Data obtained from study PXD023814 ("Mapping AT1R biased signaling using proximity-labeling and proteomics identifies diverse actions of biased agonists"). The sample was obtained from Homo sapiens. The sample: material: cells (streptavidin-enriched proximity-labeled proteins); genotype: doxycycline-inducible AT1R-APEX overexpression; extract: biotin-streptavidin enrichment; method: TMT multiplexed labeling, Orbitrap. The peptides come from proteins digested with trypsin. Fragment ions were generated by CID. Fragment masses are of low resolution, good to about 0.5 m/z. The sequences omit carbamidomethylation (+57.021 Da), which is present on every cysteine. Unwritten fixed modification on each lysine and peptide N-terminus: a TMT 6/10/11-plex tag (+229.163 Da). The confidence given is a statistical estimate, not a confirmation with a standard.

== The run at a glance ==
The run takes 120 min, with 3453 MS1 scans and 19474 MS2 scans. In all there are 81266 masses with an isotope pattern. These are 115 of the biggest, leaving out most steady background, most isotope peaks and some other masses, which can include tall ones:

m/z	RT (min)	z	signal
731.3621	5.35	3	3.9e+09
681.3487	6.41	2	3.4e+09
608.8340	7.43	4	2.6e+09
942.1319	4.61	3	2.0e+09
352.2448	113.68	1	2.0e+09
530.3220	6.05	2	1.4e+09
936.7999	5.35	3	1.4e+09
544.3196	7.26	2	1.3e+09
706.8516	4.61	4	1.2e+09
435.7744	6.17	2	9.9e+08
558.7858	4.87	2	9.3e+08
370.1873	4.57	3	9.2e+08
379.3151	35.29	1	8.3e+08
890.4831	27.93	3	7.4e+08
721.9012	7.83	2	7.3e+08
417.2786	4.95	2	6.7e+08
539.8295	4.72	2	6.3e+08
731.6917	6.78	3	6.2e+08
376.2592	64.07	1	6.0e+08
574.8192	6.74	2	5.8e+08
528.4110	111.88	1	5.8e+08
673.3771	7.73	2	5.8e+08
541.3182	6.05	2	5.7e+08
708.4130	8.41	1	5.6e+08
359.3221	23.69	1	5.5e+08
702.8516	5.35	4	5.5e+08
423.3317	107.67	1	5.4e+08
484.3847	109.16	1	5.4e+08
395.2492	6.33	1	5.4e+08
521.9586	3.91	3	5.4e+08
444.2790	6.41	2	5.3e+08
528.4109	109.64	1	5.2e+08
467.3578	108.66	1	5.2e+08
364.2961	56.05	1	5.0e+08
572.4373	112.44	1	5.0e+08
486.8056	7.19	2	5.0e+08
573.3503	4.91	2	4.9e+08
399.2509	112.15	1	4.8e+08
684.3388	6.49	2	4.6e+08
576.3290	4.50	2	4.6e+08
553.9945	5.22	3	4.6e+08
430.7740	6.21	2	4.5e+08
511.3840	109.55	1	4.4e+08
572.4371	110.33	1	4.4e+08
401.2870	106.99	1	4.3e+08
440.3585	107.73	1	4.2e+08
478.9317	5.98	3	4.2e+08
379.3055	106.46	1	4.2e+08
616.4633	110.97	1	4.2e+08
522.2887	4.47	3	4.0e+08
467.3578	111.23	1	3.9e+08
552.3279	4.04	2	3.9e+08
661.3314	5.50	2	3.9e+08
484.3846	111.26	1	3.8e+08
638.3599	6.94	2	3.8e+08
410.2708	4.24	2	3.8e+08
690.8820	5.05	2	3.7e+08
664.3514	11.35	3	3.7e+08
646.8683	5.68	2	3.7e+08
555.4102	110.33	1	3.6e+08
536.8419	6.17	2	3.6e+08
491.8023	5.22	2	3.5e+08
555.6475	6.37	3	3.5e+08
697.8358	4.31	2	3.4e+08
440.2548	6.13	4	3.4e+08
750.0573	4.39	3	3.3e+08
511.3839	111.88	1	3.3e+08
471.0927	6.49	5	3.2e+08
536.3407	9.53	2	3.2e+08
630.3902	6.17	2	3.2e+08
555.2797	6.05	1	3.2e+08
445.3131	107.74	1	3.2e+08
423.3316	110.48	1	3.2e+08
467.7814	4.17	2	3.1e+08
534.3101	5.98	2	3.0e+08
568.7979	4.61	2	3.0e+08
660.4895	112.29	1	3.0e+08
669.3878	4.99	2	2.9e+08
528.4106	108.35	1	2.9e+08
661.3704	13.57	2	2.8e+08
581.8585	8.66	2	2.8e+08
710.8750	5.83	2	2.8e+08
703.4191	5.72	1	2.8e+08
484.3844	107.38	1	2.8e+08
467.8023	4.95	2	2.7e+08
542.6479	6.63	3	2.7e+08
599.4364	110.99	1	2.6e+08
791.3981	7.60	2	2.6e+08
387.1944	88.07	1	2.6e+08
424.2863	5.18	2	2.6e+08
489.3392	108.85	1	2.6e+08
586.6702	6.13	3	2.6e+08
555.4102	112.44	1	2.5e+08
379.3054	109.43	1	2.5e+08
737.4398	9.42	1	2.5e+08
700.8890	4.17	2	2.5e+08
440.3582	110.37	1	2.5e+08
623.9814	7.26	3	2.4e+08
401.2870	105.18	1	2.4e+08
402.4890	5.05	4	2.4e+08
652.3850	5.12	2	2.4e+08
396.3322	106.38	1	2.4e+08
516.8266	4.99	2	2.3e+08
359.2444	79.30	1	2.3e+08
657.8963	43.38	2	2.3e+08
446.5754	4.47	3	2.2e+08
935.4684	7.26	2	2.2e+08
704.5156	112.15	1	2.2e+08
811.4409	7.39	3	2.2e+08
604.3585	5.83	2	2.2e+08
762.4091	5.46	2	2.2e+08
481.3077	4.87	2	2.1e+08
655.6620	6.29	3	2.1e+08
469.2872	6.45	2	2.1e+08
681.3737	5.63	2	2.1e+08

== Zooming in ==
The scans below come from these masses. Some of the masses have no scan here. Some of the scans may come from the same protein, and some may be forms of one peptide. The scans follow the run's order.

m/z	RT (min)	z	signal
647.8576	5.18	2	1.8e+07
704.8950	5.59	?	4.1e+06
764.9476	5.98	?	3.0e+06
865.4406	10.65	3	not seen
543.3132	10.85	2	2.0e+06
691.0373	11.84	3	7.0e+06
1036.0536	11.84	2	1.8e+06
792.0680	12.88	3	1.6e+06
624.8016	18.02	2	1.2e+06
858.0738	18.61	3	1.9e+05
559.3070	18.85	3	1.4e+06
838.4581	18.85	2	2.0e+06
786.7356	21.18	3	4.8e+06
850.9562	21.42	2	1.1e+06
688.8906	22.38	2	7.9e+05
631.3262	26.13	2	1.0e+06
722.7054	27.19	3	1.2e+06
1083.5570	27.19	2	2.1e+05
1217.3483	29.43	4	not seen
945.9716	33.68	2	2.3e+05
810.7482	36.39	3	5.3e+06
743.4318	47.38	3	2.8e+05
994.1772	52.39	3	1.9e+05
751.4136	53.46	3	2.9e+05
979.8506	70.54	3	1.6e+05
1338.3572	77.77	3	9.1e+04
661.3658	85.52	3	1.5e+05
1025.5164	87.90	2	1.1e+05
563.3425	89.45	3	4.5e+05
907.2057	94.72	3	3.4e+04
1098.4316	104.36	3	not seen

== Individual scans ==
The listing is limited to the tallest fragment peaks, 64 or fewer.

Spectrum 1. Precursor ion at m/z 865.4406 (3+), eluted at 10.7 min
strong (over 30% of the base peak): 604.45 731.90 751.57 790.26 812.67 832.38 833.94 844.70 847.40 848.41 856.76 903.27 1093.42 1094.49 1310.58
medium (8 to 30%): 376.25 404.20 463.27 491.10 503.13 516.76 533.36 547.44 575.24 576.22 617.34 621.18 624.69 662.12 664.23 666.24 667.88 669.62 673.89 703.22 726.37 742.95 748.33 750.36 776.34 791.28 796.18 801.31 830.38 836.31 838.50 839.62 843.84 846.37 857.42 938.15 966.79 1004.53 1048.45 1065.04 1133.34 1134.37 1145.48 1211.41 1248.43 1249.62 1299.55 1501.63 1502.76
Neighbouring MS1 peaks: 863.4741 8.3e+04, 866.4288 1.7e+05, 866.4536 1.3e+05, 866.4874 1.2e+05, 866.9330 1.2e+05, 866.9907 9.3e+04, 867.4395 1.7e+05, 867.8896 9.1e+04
Peak annotations: 751.57 is y(14)++ | 1093.42 is b(8)+ | 903.27 is y(8)+ | 790.26 is y(7)+ | 547.44 is b(8)++ | 662.12 is b(3)+ | 575.24 is y(5)+ | 791.28 is y(7)+ 13C | 796.18 is b(13)++ | 1004.53 is y(9)+ | 624.69 is y(11)++ or b(10)++ | 1133.34 is y(10)+ | 966.79 is y(19)++ | 1248.43 is y(11)+ | 703.22 is y(6)+ | 1249.62 is y(11)+ 13C | 846.37 is b(14)++ | 1501.63 is y(14)+ | 1502.76 is y(14)+ 13C | 533.36 is b(2)+ | 836.31 is b(5)+ or y(16)++ | 673.89 is b(11)++
Peptide matches: {"RFESSSGLPGVDETLSQGQSQR": 0.99}
Source protein: Tyrosine-protein phosphatase non-receptor type 13 (PTPN13, Q12923)

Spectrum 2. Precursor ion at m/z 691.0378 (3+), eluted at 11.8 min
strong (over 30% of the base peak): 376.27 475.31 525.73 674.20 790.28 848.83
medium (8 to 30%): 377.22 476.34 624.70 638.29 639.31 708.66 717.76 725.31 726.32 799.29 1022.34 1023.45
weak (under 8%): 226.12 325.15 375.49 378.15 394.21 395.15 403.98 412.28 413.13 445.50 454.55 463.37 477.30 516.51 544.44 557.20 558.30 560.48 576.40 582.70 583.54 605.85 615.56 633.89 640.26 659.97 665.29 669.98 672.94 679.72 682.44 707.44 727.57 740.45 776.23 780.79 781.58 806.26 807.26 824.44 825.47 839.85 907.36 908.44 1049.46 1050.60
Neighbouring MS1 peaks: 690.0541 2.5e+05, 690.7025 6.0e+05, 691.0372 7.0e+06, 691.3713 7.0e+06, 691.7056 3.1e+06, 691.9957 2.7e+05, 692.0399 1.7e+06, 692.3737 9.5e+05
Peak annotations: 674.20 is b(11)++ | 790.28 is b(13)-H2O++ | 475.31 is y(2)+ | 848.83 is b(14)++ | 376.27 is y(1)+ | 525.73 is y(7)++ | 725.31 is y(4)+ | 476.34 is y(2)+ 13C | 717.76 is b(12)++ | 708.66 is b(12)-H2O++ or b(12)-NH3++ | 1022.34 is b(8)+ | 638.29 is y(3)+ | 799.29 is b(13)++ | 377.22 is y(1)+ 13C | 639.31 is y(3)+ 13C | 907.36 is b(7)+ | 806.26 is b(6)+ | 824.44 is y(5)+ | 582.70 is y(8)++ | 825.47 is y(5)+ 13C
Peptide matches: {"DSSSSLTDPQVSYVK": 0.99}
Source protein: FERM, ARHGEF and pleckstrin domain-containing protein 2 (FARP2, O94887)

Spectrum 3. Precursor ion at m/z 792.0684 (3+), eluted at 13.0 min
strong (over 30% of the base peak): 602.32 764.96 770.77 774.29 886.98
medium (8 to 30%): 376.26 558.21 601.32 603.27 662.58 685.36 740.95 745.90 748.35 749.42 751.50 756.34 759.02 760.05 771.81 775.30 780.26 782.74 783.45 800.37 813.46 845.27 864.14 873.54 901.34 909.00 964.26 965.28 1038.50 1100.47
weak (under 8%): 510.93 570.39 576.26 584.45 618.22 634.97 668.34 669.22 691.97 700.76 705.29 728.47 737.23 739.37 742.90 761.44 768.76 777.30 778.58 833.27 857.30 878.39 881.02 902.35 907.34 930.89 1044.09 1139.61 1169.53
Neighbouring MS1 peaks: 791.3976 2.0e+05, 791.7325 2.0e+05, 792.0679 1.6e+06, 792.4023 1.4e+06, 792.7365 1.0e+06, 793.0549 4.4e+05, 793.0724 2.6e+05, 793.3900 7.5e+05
Peak annotations: 774.29 is b(5)+ | 901.34 is y(8)+ | 756.34 is b(5)-H2O+ | 685.36 is y(6)+ | 775.30 is b(5)+ 13C | 783.45 is y(7)-NH3+ | 558.21 is b(3)+ | 845.27 is b(13)++ | 1038.50 is y(9)+ | 800.37 is y(7)+ | 751.50 is y(13)++ | 1100.47 is b(18)++ | 909.00 is y(16)++ | 570.39 is y(10)++ | 737.23 is b(11)++ | 1139.61 is y(10)+ | 700.76 is y(12)++ | 1044.09 is b(17)++ | 618.22 is b(9)++ | 668.34 is y(6)-NH3+ | 881.02 is b(14)++ | 902.35 is y(8)+ 13C
Peptide matches: {"VNDTDVTNM(ox)THTDAVNLLR": 0.99}
Source protein: Tyrosine-protein phosphatase non-receptor type 13 (PTPN13, Q12923)

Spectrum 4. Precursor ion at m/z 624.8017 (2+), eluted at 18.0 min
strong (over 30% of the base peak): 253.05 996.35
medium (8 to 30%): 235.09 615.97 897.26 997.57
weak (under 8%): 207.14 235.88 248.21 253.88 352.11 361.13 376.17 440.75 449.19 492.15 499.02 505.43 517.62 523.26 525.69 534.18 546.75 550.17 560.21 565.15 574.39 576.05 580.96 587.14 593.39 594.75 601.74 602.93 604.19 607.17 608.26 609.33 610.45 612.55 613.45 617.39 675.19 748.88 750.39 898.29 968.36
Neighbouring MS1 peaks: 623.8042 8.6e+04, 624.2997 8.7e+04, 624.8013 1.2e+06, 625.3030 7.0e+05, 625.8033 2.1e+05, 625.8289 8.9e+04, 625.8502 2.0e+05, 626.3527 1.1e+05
Peak annotations: 996.35 is b(6)+ | 253.05 is y(2)+ | 235.09 is y(2)-H2O+ | 897.26 is b(5)+ | 615.97 is precursor-H2O++ | 750.39 is b(4)+ | 593.39 is a(3)+ | 968.36 is a(6)+ | 499.02 is y(4)+ | 898.29 is b(5)+ 13C
Peptide matches: {"MMEEFVPH": 0.98}
Source protein: Nck-associated protein 1 (NCKAP1, Q9Y2A7)

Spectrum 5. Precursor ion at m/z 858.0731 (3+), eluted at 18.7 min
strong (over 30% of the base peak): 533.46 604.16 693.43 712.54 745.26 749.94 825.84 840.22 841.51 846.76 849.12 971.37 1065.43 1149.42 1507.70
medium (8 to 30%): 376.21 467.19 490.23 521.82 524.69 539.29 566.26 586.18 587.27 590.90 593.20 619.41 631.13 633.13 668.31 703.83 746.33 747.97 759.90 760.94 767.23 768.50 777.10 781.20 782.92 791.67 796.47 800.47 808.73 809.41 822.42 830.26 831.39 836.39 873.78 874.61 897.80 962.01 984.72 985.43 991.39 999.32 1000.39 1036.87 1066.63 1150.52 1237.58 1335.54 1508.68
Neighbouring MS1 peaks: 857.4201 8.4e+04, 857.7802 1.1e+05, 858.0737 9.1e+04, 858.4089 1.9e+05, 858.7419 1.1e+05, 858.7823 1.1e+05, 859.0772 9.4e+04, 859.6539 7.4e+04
Peak annotations: 846.76 is b(14)++ | 745.26 is b(12)-H2O++ | 533.46 is y(7)++ | 1149.42 is b(9)+ | 1065.43 is y(7)+ | 712.54 is y(10)++ | 1507.70 is b(12)+ | 604.16 is y(3)+ | 1237.58 is y(9)+ | 619.41 is y(9)++ | 566.26 is b(9)-H2O++ | 991.39 is b(7)+ | 791.67 is y(12)++ | 767.23 is y(4)+ | 376.21 is y(1)+ | 1150.52 is b(9)+ 13C | 1066.63 is y(7)+ 13C | 1508.68 is b(12)+ 13C | 490.23 is y(2)+ | 590.90 is y(8)++ | 668.31 is b(10)++ | 1335.54 is b(10)+ | 747.97 is y(11)++
Peptide matches: {"MEIDDGTSAWGDPSNYNNK": 0.99}
Source protein: Trinucleotide repeat-containing gene 6C protein (TNRC6C, Q9HCJ0)

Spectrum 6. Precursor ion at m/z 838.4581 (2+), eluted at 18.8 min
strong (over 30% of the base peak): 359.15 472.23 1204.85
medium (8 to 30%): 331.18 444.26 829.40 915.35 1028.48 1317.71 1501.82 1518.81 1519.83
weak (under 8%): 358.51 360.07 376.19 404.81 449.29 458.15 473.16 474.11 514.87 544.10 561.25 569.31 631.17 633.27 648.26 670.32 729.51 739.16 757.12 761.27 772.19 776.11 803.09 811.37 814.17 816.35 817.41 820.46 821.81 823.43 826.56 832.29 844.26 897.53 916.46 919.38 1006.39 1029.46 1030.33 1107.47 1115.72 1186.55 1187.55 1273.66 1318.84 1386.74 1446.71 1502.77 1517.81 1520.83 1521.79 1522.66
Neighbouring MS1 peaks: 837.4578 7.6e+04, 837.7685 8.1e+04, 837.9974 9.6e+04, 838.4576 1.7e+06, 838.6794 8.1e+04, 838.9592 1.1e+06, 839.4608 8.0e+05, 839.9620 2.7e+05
Peak annotations: 472.23 is b(2)+ | 359.15 is b(1)+ | 1501.82 is b(13)+ | 829.40 is precursor-H2O++ | 1317.71 is y(13)+ | 331.18 is a(1)+ | 1028.48 is b(8)+ | 444.26 is a(2)+ | 915.35 is b(7)+ | 1502.77 is b(13)+ 13C | 919.38 is y(9)+ | 648.26 is y(6)+ | 816.35 is a(6)+ | 1006.39 is y(10)+ | 1107.47 is y(11)+ | 670.32 is b(4)+ | 1186.55 is y(12)-H2O+ | 1318.84 is y(13)+ 13C | 761.27 is y(7)+ | 561.25 is y(5)+ | 473.16 is b(2)+ 13C | 1273.66 is b(11)+ | 916.46 is b(7)+ 13C | 832.29 is y(8)+ | 1029.46 is b(8)+ 13C | 569.31 is b(3)+ | 1386.74 is b(12)+ | 897.53 is b(7)-H2O+ | 360.07 is b(1)+ 13C | 729.51 is a(5)+
Peptide matches: {"ELPTSSAISSALDR": 0.99}
Source protein: Tyrosine-protein phosphatase non-receptor type 13 (PTPN13, Q12923)

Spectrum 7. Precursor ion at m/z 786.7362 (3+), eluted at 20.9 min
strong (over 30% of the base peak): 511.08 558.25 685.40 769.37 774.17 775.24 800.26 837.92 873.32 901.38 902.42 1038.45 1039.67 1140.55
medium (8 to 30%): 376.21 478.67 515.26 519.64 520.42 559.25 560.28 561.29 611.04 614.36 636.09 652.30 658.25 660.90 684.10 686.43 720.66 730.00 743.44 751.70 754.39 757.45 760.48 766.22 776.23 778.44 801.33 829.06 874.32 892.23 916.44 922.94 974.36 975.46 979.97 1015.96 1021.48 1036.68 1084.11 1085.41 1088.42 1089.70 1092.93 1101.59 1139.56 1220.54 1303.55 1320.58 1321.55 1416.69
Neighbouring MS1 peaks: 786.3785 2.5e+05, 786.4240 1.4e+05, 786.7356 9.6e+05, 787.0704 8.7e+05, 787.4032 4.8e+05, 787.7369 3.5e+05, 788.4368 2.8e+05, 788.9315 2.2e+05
Against scan 3, the neutral mass is about 16.00 Da lighter. Recurring here: that scan's b(3)+, b(5)+, y(6)+, y(7)+, y(8)+, y(9)+ and y(10)+. Moved by the same mass, divided by the ion's charge: that scan's b(18)++ to 1092.93, y(13)++ to 743.44.
Peak annotations: 901.38 is y(8)+ | 774.17 is b(5)+ | 902.42 is y(8)+ 13C | 685.40 is y(6)+ | 873.32 is b(6)+ | 1038.45 is y(9)+ | 558.25 is b(3)+ | 800.26 is y(7)+ | 686.43 is y(6)+ 13C | 1139.56 is y(10)+ | 874.32 is b(6)+ 13C | 1088.42 is b(8)+ | 974.36 is b(7)+ | 1092.93 is b(18)++ | 660.90 is b(10)++ | 743.44 is y(13)++ | 515.26 is y(4)+ | 519.64 is y(9)++ | 975.46 is b(7)+ 13C | 1320.58 is b(10)+ | 559.25 is b(3)+ 13C | 614.36 is y(5)+ | 1021.48 is y(9)-NH3+ | 1015.96 is y(18)++
Peptide matches: {"VNDTDVTNMTHTDAVNLLR": 0.99}
Source protein: Tyrosine-protein phosphatase non-receptor type 13 (PTPN13, Q12923)

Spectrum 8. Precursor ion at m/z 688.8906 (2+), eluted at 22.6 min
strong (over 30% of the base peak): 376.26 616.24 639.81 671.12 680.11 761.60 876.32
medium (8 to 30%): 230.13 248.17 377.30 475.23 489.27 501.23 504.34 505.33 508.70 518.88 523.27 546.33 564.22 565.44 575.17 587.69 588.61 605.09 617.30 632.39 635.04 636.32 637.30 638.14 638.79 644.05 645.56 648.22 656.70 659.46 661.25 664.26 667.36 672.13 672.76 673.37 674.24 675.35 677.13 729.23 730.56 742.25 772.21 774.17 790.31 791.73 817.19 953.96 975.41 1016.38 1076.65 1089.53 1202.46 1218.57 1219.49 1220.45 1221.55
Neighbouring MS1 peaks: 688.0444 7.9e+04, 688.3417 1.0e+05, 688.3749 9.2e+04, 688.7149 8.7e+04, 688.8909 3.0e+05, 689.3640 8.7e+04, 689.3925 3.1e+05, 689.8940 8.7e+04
Peak annotations: 680.11 is precursor-H2O++ | 761.60 is y(6)+ | 616.24 is b(4)+ | 876.32 is y(7)+ or b(6)+ | 501.23 is b(3)+ or y(4)+ | 1076.65 is y(9)+ | 729.23 is b(5)+ | 1202.46 is b(9)+ | 975.41 is b(7)+ | 617.30 is b(4)+ 13C | 648.22 is y(5)+ | 1089.53 is b(8)+
Peptide matches: {"AAEDLFVNIR": 0.99}
Source protein: Nck-associated protein 1 (NCKAP1, Q9Y2A7)

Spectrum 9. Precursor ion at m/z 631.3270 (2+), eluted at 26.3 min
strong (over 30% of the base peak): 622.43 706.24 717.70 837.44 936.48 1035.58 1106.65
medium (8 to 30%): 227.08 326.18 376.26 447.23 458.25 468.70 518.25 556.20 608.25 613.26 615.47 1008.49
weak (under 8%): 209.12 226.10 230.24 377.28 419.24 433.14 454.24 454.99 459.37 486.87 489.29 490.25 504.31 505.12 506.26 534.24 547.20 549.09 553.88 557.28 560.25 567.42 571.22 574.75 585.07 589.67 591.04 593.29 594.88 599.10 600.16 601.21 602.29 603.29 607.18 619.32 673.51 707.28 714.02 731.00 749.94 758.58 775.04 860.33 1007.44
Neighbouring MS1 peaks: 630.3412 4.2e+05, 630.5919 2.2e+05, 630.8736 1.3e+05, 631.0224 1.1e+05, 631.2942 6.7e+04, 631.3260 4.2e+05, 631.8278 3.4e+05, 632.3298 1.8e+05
Peak annotations: 1106.65 is b(8)+ | 1035.58 is b(7)+ | 936.48 is b(6)+ | 622.43 is precursor-H2O++ | 706.24 is b(4)+ | 837.44 is b(5)+ | 556.20 is y(5)+ | 227.08 is y(2)+ | 326.18 is y(3)+ | 209.12 is y(2)-H2O+ | 557.28 is y(5)+ 13C | 707.28 is b(4)+ 13C
Peptide matches: {"DVFDMVVAH": 0.99}
Source protein: Tyrosine-protein phosphatase non-receptor type 13 (PTPN13, Q12923)

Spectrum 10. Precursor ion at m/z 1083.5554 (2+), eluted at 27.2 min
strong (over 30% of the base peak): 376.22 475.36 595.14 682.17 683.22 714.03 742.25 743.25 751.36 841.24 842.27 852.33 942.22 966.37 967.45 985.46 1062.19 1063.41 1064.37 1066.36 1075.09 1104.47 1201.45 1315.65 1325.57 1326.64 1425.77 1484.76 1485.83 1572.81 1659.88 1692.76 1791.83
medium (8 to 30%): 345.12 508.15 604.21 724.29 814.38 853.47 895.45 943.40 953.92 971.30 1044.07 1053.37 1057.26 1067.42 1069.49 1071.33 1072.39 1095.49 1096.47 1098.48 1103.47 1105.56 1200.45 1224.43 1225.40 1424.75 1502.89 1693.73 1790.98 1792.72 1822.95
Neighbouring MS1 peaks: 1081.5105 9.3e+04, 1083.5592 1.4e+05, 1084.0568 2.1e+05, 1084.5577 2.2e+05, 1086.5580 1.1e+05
Peak annotations: 841.24 is b(5)+ | 742.25 is b(4)+ | 475.36 is y(2)+ | 376.22 is y(1)+ | 1325.57 is y(9)+ | 966.37 is y(6)+ | 743.25 is b(4)+ 13C | 852.33 is y(5)+ | 751.36 is y(4)+ | 942.22 is b(6)+ | 595.14 is b(3)+ | 1053.37 is b(7)-H2O+ | 345.12 is b(1)+ | 853.47 is y(5)+ 13C | 1200.45 is b(8)+ | 1071.33 is b(7)+ | 1224.43 is y(8)+ | 1424.75 is y(10)+ | 604.21 is y(3)+ | 1095.49 is y(7)+ | 508.15 is b(2)+ | 1790.98 is b(13)+ | 724.29 is b(4)-H2O+
Peptide matches: {"DYSFVTEENTFEVK": 0.99}
Source protein: Tyrosine-protein phosphatase non-receptor type 13 (PTPN13, Q12923)

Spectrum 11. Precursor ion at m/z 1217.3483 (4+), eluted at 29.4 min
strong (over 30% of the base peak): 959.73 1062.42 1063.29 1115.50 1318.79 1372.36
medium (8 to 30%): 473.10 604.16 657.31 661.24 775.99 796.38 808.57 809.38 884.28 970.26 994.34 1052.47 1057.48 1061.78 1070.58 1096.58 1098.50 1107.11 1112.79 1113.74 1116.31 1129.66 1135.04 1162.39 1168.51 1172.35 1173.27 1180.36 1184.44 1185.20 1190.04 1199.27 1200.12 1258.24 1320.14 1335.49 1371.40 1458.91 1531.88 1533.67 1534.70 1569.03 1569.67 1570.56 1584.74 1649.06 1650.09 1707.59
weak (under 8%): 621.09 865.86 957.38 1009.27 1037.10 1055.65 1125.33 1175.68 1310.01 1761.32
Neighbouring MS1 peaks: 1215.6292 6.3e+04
Peak annotations: 1062.42 is b(15)++ | 1115.50 is y(19)++ | 1569.67 is y(13)+ | 1570.56 is y(13)+ 13C | 1584.74 is b(25)++ | 1371.40 is y(24)++ | 808.57 is b(10)++ | 796.38 is y(5)+ | 970.26 is y(7)+ | 865.86 is b(11)++ | 957.38 is b(13)++ | 1310.01 is b(20)-NH3++ | 1761.32 is b(28)++
Peptide matches: {"IPNKPEFEDSNPSPLPPDMAPGQSYQPQSESASSSSMDK picked at isotope +2": 0.55, "IPNKPEFEDSN(deam)PSPLPPDMAPGQSYQPQSESASSSSMDK picked at isotope +1": 0.20, "IPN(deam)KPEFEDSNPSPLPPDMAPGQSYQPQSESASSSSMDK picked at isotope +1": 0.10}
Deamidation and a 13C precursor both add about 1 Da.
Source protein: Tyrosine-protein phosphatase non-receptor type 13 (PTPN13, Q12923)

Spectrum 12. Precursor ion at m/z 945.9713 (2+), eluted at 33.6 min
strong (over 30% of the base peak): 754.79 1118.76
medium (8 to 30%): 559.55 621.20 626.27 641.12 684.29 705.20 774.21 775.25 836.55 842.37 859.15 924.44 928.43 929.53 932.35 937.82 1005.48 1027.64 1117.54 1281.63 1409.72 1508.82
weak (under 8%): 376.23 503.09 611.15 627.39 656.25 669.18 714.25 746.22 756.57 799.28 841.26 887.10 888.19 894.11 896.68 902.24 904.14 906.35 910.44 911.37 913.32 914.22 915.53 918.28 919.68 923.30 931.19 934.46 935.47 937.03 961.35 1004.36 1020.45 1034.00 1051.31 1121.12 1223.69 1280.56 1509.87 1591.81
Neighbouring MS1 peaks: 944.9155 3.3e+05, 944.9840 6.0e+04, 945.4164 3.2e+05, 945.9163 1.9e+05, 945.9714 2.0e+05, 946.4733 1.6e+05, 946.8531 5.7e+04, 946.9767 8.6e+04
Peak annotations: 1117.54 is b(8)+ | 774.21 is y(6)+ | 937.82 is precursor-NH3++ | 775.25 is y(6)+ 13C | 626.27 is b(4)+ | 1280.56 is b(9)+ | 937.03 is precursor-H2O++ | 841.26 is b(6)+ | 1004.36 is b(7)+ | 611.15 is y(5)+
Peptide matches: {"APEVSQYIYQVYDS": 0.80}
Source protein: AP-2 complex subunit beta (AP2B1, P63010), if the peptide is right

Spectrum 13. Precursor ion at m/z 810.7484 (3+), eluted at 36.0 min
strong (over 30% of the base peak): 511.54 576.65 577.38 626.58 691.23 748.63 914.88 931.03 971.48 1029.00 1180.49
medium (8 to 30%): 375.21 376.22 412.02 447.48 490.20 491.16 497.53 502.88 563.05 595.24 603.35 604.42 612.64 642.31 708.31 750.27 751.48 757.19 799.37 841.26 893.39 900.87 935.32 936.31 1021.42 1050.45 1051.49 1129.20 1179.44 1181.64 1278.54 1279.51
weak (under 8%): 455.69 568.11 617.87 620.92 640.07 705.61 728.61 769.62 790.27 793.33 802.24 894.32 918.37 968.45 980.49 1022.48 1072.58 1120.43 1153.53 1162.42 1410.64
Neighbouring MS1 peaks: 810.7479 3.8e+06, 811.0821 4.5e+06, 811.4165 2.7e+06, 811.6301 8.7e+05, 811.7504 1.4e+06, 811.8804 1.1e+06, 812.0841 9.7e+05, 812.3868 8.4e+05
Peak annotations: 511.54 is b(7)++ | 691.23 is b(10)++ | 626.58 is b(9)++ | 576.65 is b(8)++ | 748.63 is b(11)++ | 914.88 is b(14)++ | 971.48 is b(15)++ | 1029.00 is b(16)++ | 841.26 is b(13)++ | 603.35 is y(5)+ | 1179.44 is y(10)+ | 447.48 is b(6)++ | 490.20 is y(4)+ | 1050.45 is y(9)+ | 375.21 is y(3)+ | 412.02 is b(5)++ | 1051.49 is y(9)+ 13C | 750.27 is y(6)+ | 1278.54 is y(11)+ | 1021.42 is b(7)+ | 935.32 is y(8)+ | 604.42 is y(5)+ 13C | 708.31 is b(4)+ | 893.39 is b(6)+ | 491.16 is y(4)+ 13C | 595.24 is b(3)+ | 769.62 is y(13)++ | 894.32 is b(6)+ 13C | 790.27 is y(7)-NH3+ | 640.07 is y(11)++ | 1162.42 is y(10)-NH3+ | 1022.48 is b(7)+ 13C | 705.61 is y(12)++
Peptide matches: {"LHDINAQMVEDQGFLDSLR": 0.99}
Source protein: AP-2 complex subunit beta (AP2B1, P63010)

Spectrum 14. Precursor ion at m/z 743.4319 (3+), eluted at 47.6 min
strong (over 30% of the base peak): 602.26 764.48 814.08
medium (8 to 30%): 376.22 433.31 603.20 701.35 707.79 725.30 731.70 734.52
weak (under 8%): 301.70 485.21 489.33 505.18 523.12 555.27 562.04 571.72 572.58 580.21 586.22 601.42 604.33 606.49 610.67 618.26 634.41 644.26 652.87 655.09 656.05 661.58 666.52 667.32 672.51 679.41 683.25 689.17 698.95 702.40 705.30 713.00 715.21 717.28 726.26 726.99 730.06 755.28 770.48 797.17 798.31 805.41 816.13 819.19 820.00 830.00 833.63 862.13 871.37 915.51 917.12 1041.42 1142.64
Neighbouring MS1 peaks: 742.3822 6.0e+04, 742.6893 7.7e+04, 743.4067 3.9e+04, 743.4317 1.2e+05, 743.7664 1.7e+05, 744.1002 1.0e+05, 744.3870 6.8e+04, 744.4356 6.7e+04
Peak annotations: 602.26 is y(3)+ | 814.08 is b(13)++ | 764.48 is b(12)++ | 603.20 is y(3)+ 13C | 701.35 is y(4)+ | 376.22 is y(1)+ | 1041.42 is b(7)+ | 1142.64 is b(8)+ | 505.18 is y(2)+ | 555.27 is b(3)+ | 871.37 is y(6)+ | 702.40 is y(4)+ 13C
Peptide matches: {"ILVELDETSQGLVPEK": 0.99}
Source protein: Disks large-associated protein 5 (DLGAP5, Q15398)

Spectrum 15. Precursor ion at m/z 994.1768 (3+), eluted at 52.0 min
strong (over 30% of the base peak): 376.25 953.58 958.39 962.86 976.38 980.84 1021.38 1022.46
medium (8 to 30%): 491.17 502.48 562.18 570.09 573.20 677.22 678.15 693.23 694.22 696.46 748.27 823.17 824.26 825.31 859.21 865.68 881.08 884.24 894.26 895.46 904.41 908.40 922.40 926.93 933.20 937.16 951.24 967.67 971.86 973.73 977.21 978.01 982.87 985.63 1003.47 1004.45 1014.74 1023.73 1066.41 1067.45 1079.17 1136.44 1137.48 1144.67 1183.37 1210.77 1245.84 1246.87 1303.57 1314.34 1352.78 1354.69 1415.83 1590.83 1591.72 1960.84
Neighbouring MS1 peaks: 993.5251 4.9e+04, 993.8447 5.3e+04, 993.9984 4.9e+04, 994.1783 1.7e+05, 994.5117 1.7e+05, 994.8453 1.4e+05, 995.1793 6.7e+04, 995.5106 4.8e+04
Peak annotations: 980.84 is y(15)++ | 1021.38 is b(8)+ | 1022.46 is b(8)+ 13C | 958.39 is b(16)++ | 376.25 is y(1)+ | 953.58 is y(6)+ | 562.18 is y(3)+ | 1003.47 is b(8)-H2O+ | 491.17 is y(2)+ | 824.26 is y(5)+ | 693.23 is y(4)+ | 1066.41 is y(7)+ | 1144.67 is b(19)++ | 677.22 is b(4)+ | 1245.84 is b(21)++ | 1004.45 is b(8)-H2O+ 13C | 908.40 is b(15)++ | 904.41 is b(7)-H2O+ | 748.27 is b(5)+ | 1067.45 is y(7)+ 13C | 825.31 is y(5)+ 13C | 922.40 is b(7)+ | 1014.74 is b(17)++ | 694.22 is y(4)+ 13C | 1079.17 is b(18)++ | 1303.57 is b(22)++
Peptide matches: {"NSFVASSVPLDEDPQVIEMMADK": 0.99}
Source protein: Kinesin-like protein KIF14 (KIF14, Q15058)

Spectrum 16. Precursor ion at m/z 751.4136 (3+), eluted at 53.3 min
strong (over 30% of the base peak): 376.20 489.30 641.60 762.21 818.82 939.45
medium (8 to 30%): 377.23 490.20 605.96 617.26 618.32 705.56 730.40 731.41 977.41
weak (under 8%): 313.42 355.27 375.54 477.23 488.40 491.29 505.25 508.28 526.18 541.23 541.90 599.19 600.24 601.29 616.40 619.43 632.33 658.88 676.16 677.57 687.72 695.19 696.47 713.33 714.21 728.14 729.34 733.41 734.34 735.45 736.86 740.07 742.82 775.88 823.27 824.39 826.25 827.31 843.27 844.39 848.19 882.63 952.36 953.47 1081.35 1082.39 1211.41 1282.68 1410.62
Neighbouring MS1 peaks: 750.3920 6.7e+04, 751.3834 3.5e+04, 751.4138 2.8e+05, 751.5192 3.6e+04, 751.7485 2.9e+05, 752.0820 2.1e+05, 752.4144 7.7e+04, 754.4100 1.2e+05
Peak annotations: 939.45 is b(14)++ | 762.21 is b(11)++ | 818.82 is b(12)++ | 376.20 is y(1)+ | 489.30 is y(2)+ | 641.60 is b(9)++ | 617.26 is y(3)+ | 730.40 is y(4)+ | 605.96 is b(8)++ | 618.32 is y(3)+ 13C | 705.56 is b(10)++ | 377.23 is y(1)+ 13C | 490.20 is y(2)+ 13C | 823.27 is b(5)+ | 952.36 is b(6)+ | 1282.68 is y(9)-H2O+ | 541.23 is b(7)++ | 1081.35 is b(7)+ | 676.16 is b(4)+
Peptide matches: {"VDMTFEEEAQLLQLK": 0.99}
Source protein: Peptidyl-prolyl cis-trans isomerase FKBP8 (FKBP8, Q14318)

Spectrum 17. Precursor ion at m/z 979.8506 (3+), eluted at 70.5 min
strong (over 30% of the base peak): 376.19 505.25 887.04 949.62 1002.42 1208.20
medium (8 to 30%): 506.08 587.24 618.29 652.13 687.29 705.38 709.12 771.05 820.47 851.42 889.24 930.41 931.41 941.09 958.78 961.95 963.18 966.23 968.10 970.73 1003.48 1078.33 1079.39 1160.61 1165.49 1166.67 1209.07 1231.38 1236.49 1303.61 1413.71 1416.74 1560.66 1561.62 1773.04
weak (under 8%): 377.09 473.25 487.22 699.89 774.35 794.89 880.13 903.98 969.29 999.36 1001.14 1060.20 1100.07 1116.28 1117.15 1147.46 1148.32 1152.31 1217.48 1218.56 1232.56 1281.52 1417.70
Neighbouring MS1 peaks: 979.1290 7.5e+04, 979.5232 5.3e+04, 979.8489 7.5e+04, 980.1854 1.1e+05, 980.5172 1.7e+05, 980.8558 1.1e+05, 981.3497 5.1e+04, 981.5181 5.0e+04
Peak annotations: 1002.42 is b(8)+ | 505.25 is y(2)+ | 376.19 is y(1)+ | 949.62 is y(6)+ | 887.04 is b(16)++ | 1208.20 is b(22)-H2O++ | 1165.49 is y(8)+ | 705.38 is y(4)+ | 820.47 is y(5)+ | 1003.48 is b(8)+ 13C | 687.29 is b(5)+ | 851.42 is b(15)++ | 1303.61 is b(11)+ | 709.12 is b(12)++ | 1416.74 is b(12)+ | 618.29 is y(3)+ | 1236.49 is y(9)+ | 506.08 is y(2)+ 13C | 931.41 is y(6)-H2O+ | 930.41 is b(17)++ | 1160.61 is b(21)++ | 1078.33 is y(7)+ | 1166.67 is y(8)+ 13C | 1417.70 is b(12)+ 13C | 699.89 is b(12)-H2O++ | 1147.46 is y(8)-H2O+ | 473.25 is b(3)+ | 774.35 is b(6)+ | 1281.52 is b(23)++ | 1218.56 is y(9)-H2O+ | 377.09 is y(1)+ 13C | 487.22 is y(2)-H2O+ | 794.89 is b(14)++ | 1148.32 is y(8)-H2O+ 13C
Peptide matches: {"GSVTLSDLPGFLGDLASEEDSIEK": 0.99}
Source protein: Hamartin (TSC1, Q92574)

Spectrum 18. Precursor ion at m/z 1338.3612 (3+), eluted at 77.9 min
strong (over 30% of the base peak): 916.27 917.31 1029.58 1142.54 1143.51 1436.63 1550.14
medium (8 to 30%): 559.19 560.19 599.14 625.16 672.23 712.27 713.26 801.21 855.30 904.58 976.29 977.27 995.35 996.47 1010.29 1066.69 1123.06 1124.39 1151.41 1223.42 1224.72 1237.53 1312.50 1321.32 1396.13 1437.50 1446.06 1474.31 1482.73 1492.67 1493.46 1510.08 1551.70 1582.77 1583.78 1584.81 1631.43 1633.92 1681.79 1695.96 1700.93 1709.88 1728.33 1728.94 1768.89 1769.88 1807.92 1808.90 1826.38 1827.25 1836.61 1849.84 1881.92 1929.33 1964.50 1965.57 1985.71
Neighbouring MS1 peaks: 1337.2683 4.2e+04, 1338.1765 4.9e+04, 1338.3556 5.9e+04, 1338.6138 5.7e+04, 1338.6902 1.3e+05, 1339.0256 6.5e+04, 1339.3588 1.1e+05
Peak annotations: 916.27 is b(6)+ | 1029.58 is b(7)+ | 1436.63 is y(25)++ | 1142.54 is b(8)+ | 917.31 is b(6)+ 13C | 1143.51 is b(8)+ 13C | 995.35 is y(8)+ | 1768.89 is y(15)+ or b(29)++ | 996.47 is y(8)+ 13C | 559.19 is b(3)+ | 801.21 is b(5)+ | 1582.77 is y(13)+ | 1124.39 is y(9)+ | 1066.69 is b(17)++ | 1728.33 is y(30)++ | 1123.06 is b(18)++ | 1583.78 is y(13)+ 13C | 1396.13 is b(23)++ | 1510.08 is b(25)++ | 672.23 is b(4)+ | 1223.42 is y(10)+ | 1482.73 is b(11)+ | 625.16 is y(5)+ | 977.27 is y(8)-H2O+ | 1151.41 is b(19)++ | 1010.29 is b(16)++ | 1492.67 is y(26)++ | 1881.92 is y(16)+ | 1807.92 is b(14)+ | 904.58 is b(14)++
Peptide matches: {"LSELEDLLPSRPEVPNIIGETEEVELQEFDSTR": 0.90}
Source protein: DnaJ homolog subfamily A member 2 (DNAJA2, O60884)

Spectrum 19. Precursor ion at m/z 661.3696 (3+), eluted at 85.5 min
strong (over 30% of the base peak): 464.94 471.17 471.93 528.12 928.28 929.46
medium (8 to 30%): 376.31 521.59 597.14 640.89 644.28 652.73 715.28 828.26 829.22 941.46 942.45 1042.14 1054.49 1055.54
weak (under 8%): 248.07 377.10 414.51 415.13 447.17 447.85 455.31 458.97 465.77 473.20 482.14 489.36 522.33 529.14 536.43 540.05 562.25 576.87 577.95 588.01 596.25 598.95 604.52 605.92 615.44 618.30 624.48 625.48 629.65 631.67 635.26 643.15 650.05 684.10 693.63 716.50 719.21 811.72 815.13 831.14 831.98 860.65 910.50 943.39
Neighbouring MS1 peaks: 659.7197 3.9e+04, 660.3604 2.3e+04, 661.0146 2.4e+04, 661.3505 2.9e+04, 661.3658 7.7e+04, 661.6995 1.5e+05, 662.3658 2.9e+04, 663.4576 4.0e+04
Peak annotations: 928.28 is y(7)+ | 528.12 is b(8)++ | 471.17 is b(7)++ | 464.94 is y(7)++ | 941.46 is b(7)+ | 828.26 is b(6)+ | 829.22 is b(6)+ 13C | 1054.49 is b(8)+ | 942.45 is b(7)+ 13C | 597.14 is y(4)+ | 640.89 is b(10)-H2O++ | 521.59 is y(8)++ | 715.28 is b(5)+ | 684.10 is y(5)+ | 482.14 is y(3)+ | 831.14 is y(6)+
Peptide matches: {"IIAMGLLLPFSDCFR": 0.90}
Source protein: Formin-2 (FMN2, Q9NZ56)

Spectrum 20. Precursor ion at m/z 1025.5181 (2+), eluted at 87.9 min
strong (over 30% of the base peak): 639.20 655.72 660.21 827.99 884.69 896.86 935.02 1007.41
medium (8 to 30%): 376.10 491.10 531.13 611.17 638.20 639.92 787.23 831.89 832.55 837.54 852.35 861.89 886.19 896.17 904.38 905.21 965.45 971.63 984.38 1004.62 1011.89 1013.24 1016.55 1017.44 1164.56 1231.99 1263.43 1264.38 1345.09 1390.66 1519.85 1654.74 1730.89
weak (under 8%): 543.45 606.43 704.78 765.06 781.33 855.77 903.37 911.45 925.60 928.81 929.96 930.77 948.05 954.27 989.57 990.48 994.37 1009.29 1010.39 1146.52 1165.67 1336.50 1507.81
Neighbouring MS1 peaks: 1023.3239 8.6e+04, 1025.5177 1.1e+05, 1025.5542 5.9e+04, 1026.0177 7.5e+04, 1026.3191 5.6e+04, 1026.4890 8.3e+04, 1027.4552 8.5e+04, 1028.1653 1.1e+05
Peak annotations: 660.21 is b(4)+ | 1164.56 is b(8)+ | 1016.55 is precursor-H2O++ | 1390.66 is y(11)+ | 531.13 is b(3)+ | 787.23 is y(6)+ | 1654.74 is b(12)+ | 886.19 is y(7)+ | 904.38 is b(6)+ | 1165.67 is b(8)+ 13C | 989.57 is a(7)+ | 1507.81 is b(11)+
Peptide matches: {"ETAEPFLFVDEFLTY": 0.99}
Source protein: 1-phosphatidylinositol 4,5-bisphosphate phosphodiesterase gamma-2 (PLCG2, P16885)

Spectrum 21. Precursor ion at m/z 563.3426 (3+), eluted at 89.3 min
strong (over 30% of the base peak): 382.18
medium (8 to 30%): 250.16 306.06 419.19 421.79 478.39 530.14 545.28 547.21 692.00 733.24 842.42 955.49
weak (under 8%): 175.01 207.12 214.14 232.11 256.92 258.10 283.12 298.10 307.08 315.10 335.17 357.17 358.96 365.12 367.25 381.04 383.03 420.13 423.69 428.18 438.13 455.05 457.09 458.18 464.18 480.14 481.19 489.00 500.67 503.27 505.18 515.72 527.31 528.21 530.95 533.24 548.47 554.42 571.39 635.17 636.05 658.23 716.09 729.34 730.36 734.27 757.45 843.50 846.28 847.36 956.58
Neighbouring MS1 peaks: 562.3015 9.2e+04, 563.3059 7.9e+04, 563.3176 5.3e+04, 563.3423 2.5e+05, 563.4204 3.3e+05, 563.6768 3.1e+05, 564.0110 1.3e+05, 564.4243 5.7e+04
Peak annotations: 692.00 is b(10)++ | 733.24 is y(5)+ | 530.14 is y(4)-NH3+ | 478.39 is b(7)++ | 306.06 is y(2)+ | 842.42 is b(6)+ | 421.79 is b(6)++ | 545.28 is b(3)+ | 547.21 is y(4)+ | 419.19 is y(3)+ | 955.49 is b(7)+ | 729.34 is b(5)+ | 757.45 is b(11)++ | 571.39 is b(8)++ | 734.27 is y(5)+ 13C | 846.28 is y(6)+ | 367.25 is y(5)++ | 843.50 is b(6)+ 13C | 423.69 is y(6)++ | 527.31 is b(3)-H2O+ | 956.58 is b(7)+ 13C | 175.01 is y(1)+ | 847.36 is y(6)+ 13C | 420.13 is y(3)+ 13C | 730.36 is b(5)+ 13C | 530.95 is y(4)-NH3+ 13C
Peptide matches: {"TLTLALIWQLMR": 0.99}
Source protein: Plastin-2 (LCP1, P13796)

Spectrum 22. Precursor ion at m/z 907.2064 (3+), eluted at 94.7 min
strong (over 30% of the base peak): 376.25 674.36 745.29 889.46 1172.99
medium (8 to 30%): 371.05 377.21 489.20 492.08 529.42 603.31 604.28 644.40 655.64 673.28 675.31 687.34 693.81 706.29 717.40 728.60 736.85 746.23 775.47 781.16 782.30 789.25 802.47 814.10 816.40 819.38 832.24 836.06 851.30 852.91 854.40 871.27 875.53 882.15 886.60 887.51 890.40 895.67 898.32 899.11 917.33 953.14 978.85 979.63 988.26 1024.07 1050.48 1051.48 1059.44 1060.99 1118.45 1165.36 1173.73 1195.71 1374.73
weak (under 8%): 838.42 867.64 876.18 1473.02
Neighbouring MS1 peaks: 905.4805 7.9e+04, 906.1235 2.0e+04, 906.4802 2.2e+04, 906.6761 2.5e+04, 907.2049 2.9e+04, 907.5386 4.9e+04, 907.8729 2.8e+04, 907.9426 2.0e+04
Peak annotations: 376.25 is y(1)+ | 745.29 is y(5)+ | 674.36 is y(4)+ | 1172.99 is b(21)++ | 1050.48 is b(8)+ | 603.31 is y(3)+ | 489.20 is y(2)+ | 736.85 is b(12)++ | 816.40 is y(6)+ | 746.23 is y(5)+ 13C | 988.26 is b(17)++ | 675.31 is y(4)+ 13C | 687.34 is b(11)++ | 604.28 is y(3)+ 13C | 917.33 is y(7)+ | 1473.02 is b(12)+
Peptide matches: {"FYLIGGGIPIIVCGITAAANIK": 0.90}
Source protein: Adhesion G protein-coupled receptor A3 (ADGRA3, Q8IWK6)

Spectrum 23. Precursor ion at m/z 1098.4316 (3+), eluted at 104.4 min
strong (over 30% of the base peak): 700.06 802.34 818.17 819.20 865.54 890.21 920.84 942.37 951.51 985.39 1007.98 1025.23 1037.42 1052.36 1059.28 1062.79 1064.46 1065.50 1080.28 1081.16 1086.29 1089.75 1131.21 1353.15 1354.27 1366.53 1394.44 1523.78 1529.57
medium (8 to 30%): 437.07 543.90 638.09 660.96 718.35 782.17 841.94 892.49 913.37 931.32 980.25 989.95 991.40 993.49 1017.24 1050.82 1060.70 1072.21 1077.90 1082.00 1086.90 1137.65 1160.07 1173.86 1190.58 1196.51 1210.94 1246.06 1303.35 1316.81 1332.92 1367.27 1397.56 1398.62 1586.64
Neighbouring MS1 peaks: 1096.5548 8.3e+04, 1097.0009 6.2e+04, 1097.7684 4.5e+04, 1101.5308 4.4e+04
Peak annotations: no ion series assigned
Peptide matches: no reliable match

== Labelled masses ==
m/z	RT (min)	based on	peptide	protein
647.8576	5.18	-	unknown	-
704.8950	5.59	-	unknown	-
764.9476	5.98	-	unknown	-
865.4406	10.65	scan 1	RFESSSGLPGVDETLSQGQSQR	PTPN13
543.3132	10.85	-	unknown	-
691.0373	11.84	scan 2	DSSSSLTDPQVSYVK	FARP2
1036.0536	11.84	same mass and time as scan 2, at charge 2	DSSSSLTDPQVSYVK	FARP2
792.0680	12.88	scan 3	VNDTDVTNM(ox)THTDAVNLLR	PTPN13
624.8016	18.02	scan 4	MMEEFVPH	NCKAP1
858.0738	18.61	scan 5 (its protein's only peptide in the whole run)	MEIDDGTSAWGDPSNYNNK	TNRC6C (rests on one peptide)
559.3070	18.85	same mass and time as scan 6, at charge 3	ELPTSSAISSALDR	PTPN13
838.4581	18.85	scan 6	ELPTSSAISSALDR	PTPN13
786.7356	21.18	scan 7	VNDTDVTNMTHTDAVNLLR	PTPN13
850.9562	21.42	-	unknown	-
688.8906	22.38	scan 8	AAEDLFVNIR	NCKAP1
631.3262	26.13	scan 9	DVFDMVVAH	PTPN13
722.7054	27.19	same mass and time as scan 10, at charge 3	DYSFVTEENTFEVK	PTPN13
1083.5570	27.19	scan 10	DYSFVTEENTFEVK	PTPN13
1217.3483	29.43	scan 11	IPNKPEFEDSNPSPLPPDMAPGQSYQPQSESASSSSMDK picked at isotope +2 (uncertain)	PTPN13
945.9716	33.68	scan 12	APEVSQYIYQVYDS (uncertain)	AP2B1, if the peptide is right
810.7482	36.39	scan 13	LHDINAQMVEDQGFLDSLR	AP2B1
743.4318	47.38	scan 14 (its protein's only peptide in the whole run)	ILVELDETSQGLVPEK	DLGAP5 (rests on one peptide)
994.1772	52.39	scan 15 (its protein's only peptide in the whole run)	NSFVASSVPLDEDPQVIEMMADK	KIF14 (rests on one peptide)
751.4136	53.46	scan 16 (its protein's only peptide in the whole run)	VDMTFEEEAQLLQLK	FKBP8 (rests on one peptide)
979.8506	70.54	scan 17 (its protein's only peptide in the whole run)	GSVTLSDLPGFLGDLASEEDSIEK	TSC1 (rests on one peptide)
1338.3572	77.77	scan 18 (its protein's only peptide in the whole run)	LSELEDLLPSRPEVPNIIGETEEVELQEFDSTR	DNAJA2 (rests on one peptide)
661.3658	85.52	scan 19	IIAMGLLLPFSDCFR	FMN2
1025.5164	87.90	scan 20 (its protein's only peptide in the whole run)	ETAEPFLFVDEFLTY	PLCG2 (rests on one peptide)
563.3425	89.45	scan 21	TLTLALIWQLMR	LCP1
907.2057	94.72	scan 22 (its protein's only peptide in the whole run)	FYLIGGGIPIIVCGITAAANIK	ADGRA3 (rests on one peptide)
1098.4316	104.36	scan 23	unknown	-

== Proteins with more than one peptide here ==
- Scans 1, 3, 6, 7, 9, 10 and 11: 6 peptides of Tyrosine-protein phosphatase non-receptor type 13 (PTPN13, Q12923). These scans cover residues 367-380, 439-460, 596-604, 1490-1503, 1714-1752 and 1837-1855 of its 2485 residues.
- Scans 4 and 8: 2 peptides of Nck-associated protein 1 (NCKAP1, Q9Y2A7). These scans cover residues 192-199 and 306-315 of its 1128 residues.